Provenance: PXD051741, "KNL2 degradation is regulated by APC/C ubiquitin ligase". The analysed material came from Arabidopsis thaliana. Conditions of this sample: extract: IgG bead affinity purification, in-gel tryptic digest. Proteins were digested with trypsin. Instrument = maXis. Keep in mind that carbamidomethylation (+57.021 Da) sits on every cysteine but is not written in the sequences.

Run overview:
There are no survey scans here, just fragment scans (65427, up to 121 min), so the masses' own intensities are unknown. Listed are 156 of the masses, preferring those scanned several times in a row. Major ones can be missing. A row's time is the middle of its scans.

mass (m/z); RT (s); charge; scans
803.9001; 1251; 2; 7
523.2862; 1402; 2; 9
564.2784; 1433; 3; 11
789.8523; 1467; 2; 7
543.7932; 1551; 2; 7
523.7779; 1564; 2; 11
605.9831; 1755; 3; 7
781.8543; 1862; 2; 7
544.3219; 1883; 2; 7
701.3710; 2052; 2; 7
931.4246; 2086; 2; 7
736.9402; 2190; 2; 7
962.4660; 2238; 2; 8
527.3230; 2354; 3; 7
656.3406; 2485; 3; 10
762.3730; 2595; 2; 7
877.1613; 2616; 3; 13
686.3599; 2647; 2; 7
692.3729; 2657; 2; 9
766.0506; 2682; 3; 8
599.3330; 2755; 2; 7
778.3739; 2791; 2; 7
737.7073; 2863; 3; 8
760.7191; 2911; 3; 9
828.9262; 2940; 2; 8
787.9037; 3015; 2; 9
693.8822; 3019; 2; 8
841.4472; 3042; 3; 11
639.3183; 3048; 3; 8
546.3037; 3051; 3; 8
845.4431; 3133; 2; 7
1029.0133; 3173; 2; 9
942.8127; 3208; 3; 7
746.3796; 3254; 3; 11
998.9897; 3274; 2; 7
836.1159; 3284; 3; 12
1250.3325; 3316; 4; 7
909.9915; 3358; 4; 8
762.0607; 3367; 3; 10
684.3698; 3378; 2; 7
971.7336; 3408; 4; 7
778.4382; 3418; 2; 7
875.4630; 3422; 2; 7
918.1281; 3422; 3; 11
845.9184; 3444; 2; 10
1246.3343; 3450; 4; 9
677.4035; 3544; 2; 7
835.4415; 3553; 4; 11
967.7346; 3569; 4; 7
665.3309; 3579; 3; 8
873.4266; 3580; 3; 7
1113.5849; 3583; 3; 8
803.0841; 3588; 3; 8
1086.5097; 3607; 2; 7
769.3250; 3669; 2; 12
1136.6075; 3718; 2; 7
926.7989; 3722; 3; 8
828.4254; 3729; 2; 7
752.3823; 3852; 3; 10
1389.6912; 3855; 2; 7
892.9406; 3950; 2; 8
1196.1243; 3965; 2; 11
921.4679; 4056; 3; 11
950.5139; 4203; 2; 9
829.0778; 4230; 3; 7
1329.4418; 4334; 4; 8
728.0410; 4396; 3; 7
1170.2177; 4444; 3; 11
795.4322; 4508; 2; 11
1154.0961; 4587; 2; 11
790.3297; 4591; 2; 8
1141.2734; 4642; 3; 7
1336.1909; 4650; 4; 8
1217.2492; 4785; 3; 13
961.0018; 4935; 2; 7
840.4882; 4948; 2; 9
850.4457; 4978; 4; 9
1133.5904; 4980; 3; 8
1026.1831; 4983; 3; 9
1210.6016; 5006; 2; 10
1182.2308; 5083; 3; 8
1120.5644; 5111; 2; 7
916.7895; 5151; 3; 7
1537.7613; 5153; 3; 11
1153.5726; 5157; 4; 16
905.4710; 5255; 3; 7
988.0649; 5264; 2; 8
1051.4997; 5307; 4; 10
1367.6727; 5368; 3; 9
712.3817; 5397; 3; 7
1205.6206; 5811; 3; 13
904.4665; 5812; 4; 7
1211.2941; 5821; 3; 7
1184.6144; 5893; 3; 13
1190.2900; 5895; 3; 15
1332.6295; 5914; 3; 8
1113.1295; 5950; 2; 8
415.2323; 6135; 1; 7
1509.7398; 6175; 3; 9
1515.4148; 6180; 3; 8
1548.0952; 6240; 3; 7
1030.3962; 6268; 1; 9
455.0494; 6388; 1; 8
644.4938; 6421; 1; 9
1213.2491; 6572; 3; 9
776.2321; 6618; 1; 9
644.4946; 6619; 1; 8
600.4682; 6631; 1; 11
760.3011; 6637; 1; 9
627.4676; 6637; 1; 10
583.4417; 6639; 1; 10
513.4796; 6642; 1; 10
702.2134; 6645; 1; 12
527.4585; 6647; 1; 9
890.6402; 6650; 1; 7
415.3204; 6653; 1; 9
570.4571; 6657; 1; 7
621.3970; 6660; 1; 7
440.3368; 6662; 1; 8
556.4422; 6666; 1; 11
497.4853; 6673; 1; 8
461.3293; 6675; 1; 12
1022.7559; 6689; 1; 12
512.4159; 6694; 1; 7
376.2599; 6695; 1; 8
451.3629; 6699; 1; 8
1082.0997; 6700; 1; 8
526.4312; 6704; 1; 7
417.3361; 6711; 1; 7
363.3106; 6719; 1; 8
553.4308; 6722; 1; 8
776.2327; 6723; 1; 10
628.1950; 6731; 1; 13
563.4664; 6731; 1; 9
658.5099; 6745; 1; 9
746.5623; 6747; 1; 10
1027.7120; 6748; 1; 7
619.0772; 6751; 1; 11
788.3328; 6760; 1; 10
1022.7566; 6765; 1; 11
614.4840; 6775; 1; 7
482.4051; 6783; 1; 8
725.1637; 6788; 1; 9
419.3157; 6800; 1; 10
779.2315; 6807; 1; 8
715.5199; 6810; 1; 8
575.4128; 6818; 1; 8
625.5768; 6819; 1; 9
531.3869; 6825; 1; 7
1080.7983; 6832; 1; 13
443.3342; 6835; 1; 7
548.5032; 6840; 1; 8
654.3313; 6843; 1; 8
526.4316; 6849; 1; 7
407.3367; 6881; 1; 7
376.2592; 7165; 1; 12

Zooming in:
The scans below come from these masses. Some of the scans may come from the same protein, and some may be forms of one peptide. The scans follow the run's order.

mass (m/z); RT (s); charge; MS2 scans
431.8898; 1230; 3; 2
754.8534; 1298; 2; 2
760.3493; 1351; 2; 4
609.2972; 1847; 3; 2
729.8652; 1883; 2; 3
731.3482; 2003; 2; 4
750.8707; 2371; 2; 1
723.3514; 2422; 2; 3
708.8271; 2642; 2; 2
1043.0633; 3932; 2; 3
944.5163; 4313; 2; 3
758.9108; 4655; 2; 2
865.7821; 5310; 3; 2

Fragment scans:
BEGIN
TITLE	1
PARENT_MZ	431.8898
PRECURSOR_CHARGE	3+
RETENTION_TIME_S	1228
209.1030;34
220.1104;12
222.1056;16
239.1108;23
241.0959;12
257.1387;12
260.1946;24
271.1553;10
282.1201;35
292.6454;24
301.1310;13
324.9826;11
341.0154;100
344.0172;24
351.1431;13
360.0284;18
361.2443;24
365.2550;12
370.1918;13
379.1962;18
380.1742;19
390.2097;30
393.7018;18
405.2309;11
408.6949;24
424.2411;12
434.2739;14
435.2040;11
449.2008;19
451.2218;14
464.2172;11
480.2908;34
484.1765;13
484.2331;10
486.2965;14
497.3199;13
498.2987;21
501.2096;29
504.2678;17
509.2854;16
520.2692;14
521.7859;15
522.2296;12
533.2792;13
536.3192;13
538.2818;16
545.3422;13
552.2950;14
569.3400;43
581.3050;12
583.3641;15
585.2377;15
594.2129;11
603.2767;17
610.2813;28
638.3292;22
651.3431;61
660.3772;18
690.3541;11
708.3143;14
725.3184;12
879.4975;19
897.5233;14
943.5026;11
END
Likeliest peptide: DSGHSQLAHTLK (99%)
From: Enhancer of mRNA-decapping protein 4 (VCS, Q9LTT8)
Annotation: 260.1946 y2 | 361.2443 y3 | 498.2987 y4 | 569.3400 y5 | 897.5233 y8 | 484.1765 b5 | 725.3184 b7 | 480.2908 y4-H2O | 879.4975 y8-H2O | 509.2854 y9-NH3²⁺ | 581.3050 y11-NH3²⁺

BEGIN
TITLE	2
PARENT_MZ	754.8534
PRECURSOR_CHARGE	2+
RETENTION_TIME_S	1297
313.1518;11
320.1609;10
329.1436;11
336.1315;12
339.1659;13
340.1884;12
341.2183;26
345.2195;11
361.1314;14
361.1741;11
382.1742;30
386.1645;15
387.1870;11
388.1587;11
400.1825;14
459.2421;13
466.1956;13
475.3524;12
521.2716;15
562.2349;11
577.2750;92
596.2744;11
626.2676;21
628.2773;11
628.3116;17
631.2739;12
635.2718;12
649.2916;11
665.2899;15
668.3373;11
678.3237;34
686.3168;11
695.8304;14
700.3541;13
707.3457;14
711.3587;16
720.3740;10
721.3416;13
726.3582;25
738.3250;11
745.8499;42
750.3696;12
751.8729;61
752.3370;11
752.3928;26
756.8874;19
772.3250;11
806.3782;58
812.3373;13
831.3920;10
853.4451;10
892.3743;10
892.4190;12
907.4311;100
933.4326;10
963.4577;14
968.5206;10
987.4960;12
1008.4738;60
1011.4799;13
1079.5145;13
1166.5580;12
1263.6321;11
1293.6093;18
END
Likeliest peptide: TSGPSATTGATPSSMR (90%)
From: AT3g02420/F16B3_5 (At3g02420, Q9M898)
Annotation: 577.2750 y5 | 678.3237 y6 | 806.3782 y8 | 907.4311 y9 | 1008.4738 y10 | 1079.5145 y11 | 1166.5580 y12 | 831.3920 b10 | 1011.4799 b12-H2O | 745.8499 precursor-H2O²⁺ | 313.1518 int GPSA | 329.1436 int SGPS | 361.1741 int SATT

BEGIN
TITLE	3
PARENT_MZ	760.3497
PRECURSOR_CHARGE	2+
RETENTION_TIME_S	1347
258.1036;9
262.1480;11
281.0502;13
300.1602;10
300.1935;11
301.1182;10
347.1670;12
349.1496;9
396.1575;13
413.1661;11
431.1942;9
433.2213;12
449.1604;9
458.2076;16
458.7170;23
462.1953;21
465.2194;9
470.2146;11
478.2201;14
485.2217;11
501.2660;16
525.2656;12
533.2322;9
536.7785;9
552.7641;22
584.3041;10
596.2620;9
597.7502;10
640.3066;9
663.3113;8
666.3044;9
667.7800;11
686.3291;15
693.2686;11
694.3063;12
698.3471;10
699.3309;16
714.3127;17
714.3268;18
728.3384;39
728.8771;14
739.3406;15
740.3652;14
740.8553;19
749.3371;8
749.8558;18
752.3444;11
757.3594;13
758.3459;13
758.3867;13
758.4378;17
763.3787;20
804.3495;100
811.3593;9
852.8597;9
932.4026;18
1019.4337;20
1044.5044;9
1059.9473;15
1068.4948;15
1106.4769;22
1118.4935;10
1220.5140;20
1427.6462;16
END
Likeliest peptide: SVLNSSQPSSADGDR (99%)
From: Peroxisomal ATPase PEX6 (PEX6, Q8RY16)
Annotation: 347.1670 y3 | 462.1953 y4 | 533.2322 y5 | 804.3495 y8 | 932.4026 y9 | 1019.4337 y10 | 1106.4769 y11 | 1220.5140 y12 | 300.1935 b3 | 501.2660 b5 | 698.3471 b7-H2O | 699.3309 b7-NH3

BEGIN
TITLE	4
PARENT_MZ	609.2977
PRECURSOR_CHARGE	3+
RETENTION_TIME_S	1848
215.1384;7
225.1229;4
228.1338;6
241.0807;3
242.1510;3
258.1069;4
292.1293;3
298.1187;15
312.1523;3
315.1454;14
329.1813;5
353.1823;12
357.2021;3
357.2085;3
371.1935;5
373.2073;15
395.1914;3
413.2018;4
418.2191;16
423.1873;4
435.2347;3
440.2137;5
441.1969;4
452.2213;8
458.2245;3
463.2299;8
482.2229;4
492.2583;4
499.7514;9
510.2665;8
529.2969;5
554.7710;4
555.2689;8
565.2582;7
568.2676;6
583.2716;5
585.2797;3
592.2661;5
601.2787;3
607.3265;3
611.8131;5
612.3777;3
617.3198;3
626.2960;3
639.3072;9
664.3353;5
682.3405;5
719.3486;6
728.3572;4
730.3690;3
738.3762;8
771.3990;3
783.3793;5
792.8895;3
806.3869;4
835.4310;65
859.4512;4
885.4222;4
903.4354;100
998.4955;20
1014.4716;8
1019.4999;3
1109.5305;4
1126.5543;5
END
Likeliest peptide: unidentified

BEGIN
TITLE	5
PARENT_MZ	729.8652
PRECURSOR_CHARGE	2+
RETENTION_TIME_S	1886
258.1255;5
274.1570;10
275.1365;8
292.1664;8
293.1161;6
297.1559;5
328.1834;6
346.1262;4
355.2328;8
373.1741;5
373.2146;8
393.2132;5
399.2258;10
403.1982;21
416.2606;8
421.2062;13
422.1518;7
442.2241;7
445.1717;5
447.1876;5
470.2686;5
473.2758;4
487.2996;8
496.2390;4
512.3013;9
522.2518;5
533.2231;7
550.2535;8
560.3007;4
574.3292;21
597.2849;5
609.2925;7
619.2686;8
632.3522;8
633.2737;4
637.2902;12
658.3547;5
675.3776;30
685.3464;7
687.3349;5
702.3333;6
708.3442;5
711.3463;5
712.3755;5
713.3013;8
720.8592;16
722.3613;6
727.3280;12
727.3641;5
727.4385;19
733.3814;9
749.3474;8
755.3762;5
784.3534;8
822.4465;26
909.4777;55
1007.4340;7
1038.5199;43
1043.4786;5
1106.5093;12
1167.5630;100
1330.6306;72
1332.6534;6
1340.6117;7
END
Likeliest peptide: KYEESFTSALQR (99%)
From: Enhancer of mRNA-decapping protein 4 (VCS, Q9LTT8) (or a close relative)
Annotation: 416.2606 y3 | 487.2996 y4 | 574.3292 y5 | 675.3776 y6 | 822.4465 y7 | 909.4777 y8 | 1038.5199 y9 | 1167.5630 y10 | 1330.6306 y11 | 292.1664 b2 | 421.2062 b3 | 550.2535 b4 | 637.2902 b5 | 784.3534 b6 | 1043.4786 b9 | 470.2686 y4-NH3 | 658.3547 y6-NH3 | 274.1570 b2-H2O | 275.1365 b2-NH3 | 403.1982 b3-H2O | 533.2231 b4-NH3 | 619.2686 b5-H2O | 393.2132 a3 | 522.2518 a4 | 720.8592 precursor-H2O²⁺ | 346.1262 int EES

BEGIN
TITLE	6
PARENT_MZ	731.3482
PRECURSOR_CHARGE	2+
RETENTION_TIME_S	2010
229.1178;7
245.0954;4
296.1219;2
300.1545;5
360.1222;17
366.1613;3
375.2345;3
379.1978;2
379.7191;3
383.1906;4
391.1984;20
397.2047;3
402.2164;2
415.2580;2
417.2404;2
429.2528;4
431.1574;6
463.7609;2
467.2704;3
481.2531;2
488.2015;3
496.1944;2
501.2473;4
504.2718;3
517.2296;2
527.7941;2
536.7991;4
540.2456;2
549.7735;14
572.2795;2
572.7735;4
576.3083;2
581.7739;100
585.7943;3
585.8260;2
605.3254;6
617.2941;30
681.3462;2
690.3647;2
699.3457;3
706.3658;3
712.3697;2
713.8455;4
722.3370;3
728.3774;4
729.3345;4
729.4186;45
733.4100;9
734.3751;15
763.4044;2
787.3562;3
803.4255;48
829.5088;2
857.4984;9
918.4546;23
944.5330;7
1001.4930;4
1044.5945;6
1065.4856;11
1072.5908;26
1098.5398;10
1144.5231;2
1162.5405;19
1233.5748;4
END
Likeliest peptide: VEAPM[Oxidation]DPTTELSR (99%)
From: Enhancer of mRNA-decapping protein 4 (VCS, Q9LTT8) (or a close relative)
Annotation: 375.2345 y3 | 504.2718 y4 | 605.3254 y5 | 706.3658 y6 | 803.4255 y7 | 402.2164 y7²⁺ | 918.4546 y8 | 1065.4856 y9 | 1162.5405 y10 | 581.7739 y10²⁺ | 1233.5748 y11 | 617.2941 y11²⁺ | 229.1178 b2 | 300.1545 b3 | 397.2047 b4 | 1001.4930 y9-CH4SO | 1098.5398 y10-CH4SO | 1144.5231 y10-H2O | 549.7735 y10-CH4SO²⁺ | 572.7735 y10-H2O²⁺ | 379.1978 b4-H2O | 699.3457 precursor-CH4SO²⁺ | 722.3370 precursor-H2O²⁺ | 245.0954 int PM[Oxidation] | 360.1222 int PM[Oxidation]D | 431.1574 int APM[Oxidation]D

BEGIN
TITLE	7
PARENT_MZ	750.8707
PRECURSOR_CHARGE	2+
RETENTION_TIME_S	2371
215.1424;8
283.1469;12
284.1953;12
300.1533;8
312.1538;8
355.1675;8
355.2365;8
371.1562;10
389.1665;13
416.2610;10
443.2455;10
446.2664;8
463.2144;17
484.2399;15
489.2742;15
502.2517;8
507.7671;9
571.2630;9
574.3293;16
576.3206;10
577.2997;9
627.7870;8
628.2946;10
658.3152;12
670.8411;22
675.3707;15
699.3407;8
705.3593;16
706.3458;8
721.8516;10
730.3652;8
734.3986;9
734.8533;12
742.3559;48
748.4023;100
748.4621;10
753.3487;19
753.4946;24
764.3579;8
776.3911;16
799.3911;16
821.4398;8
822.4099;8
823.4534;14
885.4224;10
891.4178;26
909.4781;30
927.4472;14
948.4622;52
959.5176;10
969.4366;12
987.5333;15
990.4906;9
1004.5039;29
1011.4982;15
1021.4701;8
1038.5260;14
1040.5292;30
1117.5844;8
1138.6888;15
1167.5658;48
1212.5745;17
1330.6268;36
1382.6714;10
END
Compared with scan 5, the neutral mass is about 42.01 Da heavier. The peaks in common include scan 5's y3, y5, y6, y8, y9, y10 and y11. Shifted by that mass: scan 5's b3 to 463.2144.
Likeliest peptide: [Acetyl]-KYEESFTSALQR (90%)
From: Enhancer of mRNA-decapping protein 4 (VCS, Q9LTT8) (or a close relative)
Annotation: 416.2610 y3 | 574.3293 y5 | 675.3707 y6 | 909.4781 y8 | 1038.5260 y9 | 1167.5658 y10 | 1330.6268 y11 | 463.2144 b3 | 742.3559 precursor-NH3²⁺

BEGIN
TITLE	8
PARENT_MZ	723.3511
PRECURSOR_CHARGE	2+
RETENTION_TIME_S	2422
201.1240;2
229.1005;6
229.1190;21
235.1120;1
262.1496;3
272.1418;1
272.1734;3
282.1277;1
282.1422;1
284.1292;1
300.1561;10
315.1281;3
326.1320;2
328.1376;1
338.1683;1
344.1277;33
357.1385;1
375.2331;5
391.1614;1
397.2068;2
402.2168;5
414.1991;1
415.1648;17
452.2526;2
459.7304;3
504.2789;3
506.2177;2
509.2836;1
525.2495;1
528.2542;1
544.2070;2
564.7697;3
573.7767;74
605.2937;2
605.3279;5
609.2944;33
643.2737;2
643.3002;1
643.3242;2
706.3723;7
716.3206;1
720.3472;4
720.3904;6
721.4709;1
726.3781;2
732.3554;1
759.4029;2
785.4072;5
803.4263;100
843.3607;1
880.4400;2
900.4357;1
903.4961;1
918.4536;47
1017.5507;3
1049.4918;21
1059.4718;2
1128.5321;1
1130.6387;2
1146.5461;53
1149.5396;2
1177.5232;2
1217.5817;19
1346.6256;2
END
Compared with scan 6, this peptide measures about 15.99 Da lighter. Recurring here: that scan's b4, y3, y4, y5, y6, y7, y7²⁺ and y8. Moved by the same mass, divided by the ion's charge: scan 6's y9 to 1049.4918, y10 to 1146.5461, y10²⁺ to 573.7767, y11 to 1217.5817, y11²⁺ to 609.2944.
Likeliest peptide: VEAPMDPTTELSR (99%)
From: Enhancer of mRNA-decapping protein 4 (VCS, Q9LTT8) (or a close relative)
Annotation: 262.1496 y2 | 375.2331 y3 | 504.2789 y4 | 605.3279 y5 | 706.3723 y6 | 803.4263 y7 | 402.2168 y7²⁺ | 918.4536 y8 | 459.7304 y8²⁺ | 1049.4918 y9 | 525.2495 y9²⁺ | 1146.5461 y10 | 573.7767 y10²⁺ | 1217.5817 y11 | 609.2944 y11²⁺ | 1346.6256 y12 | 229.1190 b2 | 300.1561 b3 | 397.2068 b4 | 528.2542 b5 | 643.2737 b6 | 785.4072 y7-H2O | 900.4357 y8-H2O | 1128.5321 y10-H2O | 564.7697 y10-H2O²⁺ | 282.1422 b3-H2O | 201.1240 a2 | 229.1005 int PM | 344.1277 int PMD | 415.1648 int APMD

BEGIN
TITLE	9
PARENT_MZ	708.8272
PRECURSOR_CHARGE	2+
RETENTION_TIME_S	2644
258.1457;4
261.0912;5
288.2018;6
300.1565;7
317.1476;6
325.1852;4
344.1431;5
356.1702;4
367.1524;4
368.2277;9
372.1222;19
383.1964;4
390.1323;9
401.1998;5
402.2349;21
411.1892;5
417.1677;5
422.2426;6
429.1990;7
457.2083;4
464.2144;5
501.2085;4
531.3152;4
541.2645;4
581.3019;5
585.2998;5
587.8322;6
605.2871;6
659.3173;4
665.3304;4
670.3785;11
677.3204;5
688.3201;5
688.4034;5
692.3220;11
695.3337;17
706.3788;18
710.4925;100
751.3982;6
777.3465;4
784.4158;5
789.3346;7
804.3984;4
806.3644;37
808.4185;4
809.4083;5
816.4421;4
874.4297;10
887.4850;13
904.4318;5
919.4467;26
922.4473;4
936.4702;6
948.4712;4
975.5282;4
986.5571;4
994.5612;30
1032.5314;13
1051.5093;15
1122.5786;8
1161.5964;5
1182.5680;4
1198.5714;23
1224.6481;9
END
Likeliest peptide: AM[Oxidation]FDQIDSAFQK (99%)
From: Enhancer of mRNA-decapping protein 4 (VCS, Q9LTT8)
Annotation: 422.2426 y3 | 695.3337 y6 | 808.4185 y7 | 936.4702 y8 | 1051.5093 y9 | 1198.5714 y10 | 258.1457 y2-NH3 | 677.3204 y6-H2O | 919.4467 y8-NH3

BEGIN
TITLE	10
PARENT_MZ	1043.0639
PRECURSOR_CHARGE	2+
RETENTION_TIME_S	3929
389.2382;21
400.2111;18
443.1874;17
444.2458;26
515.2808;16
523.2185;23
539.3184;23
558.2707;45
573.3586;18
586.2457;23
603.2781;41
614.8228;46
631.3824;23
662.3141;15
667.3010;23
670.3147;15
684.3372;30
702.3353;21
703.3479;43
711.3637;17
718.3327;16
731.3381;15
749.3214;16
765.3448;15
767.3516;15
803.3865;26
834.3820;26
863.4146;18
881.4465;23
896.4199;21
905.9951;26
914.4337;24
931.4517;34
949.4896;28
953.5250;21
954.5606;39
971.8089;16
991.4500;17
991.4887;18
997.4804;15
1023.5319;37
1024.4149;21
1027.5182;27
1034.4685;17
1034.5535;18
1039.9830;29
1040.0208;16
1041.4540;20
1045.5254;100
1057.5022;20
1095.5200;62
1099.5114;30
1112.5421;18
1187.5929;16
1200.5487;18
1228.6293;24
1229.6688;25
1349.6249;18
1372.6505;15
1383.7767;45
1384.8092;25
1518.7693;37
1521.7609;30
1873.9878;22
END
Likeliest peptide: SGGSNSLVTQLSGGPLGALLEK (75%)
From: Enhancer of mRNA-decapping protein 4 (VCS, Q9LTT8), if the peptide is right
Annotation: 389.2382 y3 | 573.3586 y5 | 954.5606 y10 | 1383.7767 y14 | 603.2781 b7 | 702.3353 b8 | 803.3865 b9 | 931.4517 b10 | 586.2457 b7-NH3 | 684.3372 b8-H2O | 1034.5535 precursor-NH3²⁺

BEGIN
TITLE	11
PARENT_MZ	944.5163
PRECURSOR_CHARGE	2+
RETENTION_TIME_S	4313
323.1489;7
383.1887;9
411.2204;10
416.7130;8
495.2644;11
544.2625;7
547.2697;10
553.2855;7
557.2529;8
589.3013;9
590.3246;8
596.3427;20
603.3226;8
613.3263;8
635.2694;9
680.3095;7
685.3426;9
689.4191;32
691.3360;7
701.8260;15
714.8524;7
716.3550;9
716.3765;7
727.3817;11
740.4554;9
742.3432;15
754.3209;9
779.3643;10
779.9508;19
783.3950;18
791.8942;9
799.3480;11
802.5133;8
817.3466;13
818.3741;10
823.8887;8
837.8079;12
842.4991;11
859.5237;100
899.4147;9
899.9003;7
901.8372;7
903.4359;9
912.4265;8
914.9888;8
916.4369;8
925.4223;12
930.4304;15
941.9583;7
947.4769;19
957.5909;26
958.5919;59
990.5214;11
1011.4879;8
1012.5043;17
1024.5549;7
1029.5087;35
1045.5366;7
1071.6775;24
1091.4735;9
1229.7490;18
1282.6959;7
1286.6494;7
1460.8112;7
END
Likeliest peptide: LDSLDDSALVGLSTQLLK (90%)
From: Peroxisomal ATPase PEX6 (PEX6, Q8RY16)
Annotation: 689.4191 y6 | 859.5237 y8 | 958.5919 y9 | 1071.6775 y10 | 1229.7490 y12 | 544.2625 b5 | 1029.5087 b10 | 1286.6494 b13 | 842.4991 y8-NH3 | 411.2204 b4-H2O | 799.3480 b8-H2O | 912.4265 b9-H2O | 1011.4879 b10-H2O

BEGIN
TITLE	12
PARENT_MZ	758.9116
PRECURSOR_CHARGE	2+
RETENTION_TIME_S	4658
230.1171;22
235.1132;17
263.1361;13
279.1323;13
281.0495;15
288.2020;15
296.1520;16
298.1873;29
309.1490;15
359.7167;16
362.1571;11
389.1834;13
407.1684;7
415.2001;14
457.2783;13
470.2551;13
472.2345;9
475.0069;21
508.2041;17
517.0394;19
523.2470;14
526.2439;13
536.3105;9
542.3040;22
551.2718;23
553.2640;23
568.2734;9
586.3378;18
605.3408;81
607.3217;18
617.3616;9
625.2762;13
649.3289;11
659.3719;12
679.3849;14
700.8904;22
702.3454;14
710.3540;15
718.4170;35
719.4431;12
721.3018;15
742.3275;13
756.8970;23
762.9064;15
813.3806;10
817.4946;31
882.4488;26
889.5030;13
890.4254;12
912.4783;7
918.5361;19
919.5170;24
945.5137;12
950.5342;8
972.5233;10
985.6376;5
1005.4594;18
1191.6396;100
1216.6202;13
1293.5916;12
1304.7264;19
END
Likeliest peptide: WLDSPTVLPVSFR (90%)
From: DExH-box ATP-dependent RNA helicase DExH13 (BRR2B, O48534)
Annotation: 605.3408 y5 | 718.4170 y6 | 359.7167 y6²⁺ | 817.4946 y7 | 918.5361 y8 | 415.2001 b3 | 912.4783 b8

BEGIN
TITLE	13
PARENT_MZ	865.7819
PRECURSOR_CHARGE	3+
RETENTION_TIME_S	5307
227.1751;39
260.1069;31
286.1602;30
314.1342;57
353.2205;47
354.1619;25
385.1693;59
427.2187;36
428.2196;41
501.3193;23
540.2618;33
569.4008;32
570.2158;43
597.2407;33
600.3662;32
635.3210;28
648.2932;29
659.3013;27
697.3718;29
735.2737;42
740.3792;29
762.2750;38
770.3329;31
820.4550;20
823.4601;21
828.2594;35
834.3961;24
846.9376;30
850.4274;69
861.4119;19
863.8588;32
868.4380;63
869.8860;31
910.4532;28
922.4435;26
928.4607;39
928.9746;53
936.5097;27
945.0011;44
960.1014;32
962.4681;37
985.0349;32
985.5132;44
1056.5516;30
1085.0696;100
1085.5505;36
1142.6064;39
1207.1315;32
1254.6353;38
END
Likeliest peptide: SPEIAELEAIVHGLDEALTFDLGR (60%)
From: non-specific serine/threonine protein kinase (AT9943_LOCUS12805, A0A7G2EUW0), if the peptide is right
Annotation: 985.0349 y18²⁺ | 1085.0696 y20²⁺ | 1254.6353 y23²⁺ | 314.1342 b3 | 427.2187 b4 | 740.3792 b7 | 922.4435 b9-H2O

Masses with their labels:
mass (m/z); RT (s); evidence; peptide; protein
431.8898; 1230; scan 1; DSGHSQLAHTLK; VCS
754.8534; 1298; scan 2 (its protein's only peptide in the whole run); TSGPSATTGATPSSMR; AT3g02420/F16B3_5 (Q9M898) (rests on one peptide)
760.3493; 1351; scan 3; SVLNSSQPSSADGDR; PEX6
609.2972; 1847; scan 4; unknown; -
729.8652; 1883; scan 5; KYEESFTSALQR; VCS (or a close relative)
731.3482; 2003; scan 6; VEAPM[Oxidation]DPTTELSR; VCS (or a close relative)
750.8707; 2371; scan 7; [Acetyl]-KYEESFTSALQR; VCS (or a close relative)
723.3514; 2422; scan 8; VEAPMDPTTELSR; VCS (or a close relative)
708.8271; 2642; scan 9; AM[Oxidation]FDQIDSAFQK; VCS
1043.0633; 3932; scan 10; SGGSNSLVTQLSGGPLGALLEK (uncertain); VCS, if the peptide is right
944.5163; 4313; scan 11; LDSLDDSALVGLSTQLLK; PEX6
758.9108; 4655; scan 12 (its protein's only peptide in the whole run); WLDSPTVLPVSFR; BRR2B (rests on one peptide)
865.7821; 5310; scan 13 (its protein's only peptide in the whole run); SPEIAELEAIVHGLDEALTFDLGR (uncertain); non-specific serine/threonine protein kinase (A0A7G2EUW0), if the peptide is right (rests on one peptide)

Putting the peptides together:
- Scans 1, 5, 6, 7, 8 and 9: 4 peptides of Enhancer of mRNA-decapping protein 4 (VCS, Q9LTT8). These scans cover residues 1112-1123, 1137-1148, 1204-1216 and 1222-1233 of its 1344 residues. 2 of the peptides could also come from a close relative. Scan 10 may belong here too.
- Scans 3 and 11: 2 peptides of Peroxisomal ATPase PEX6 (PEX6, Q8RY16). These scans cover residues 19-33 and 67-84 of its 941 residues.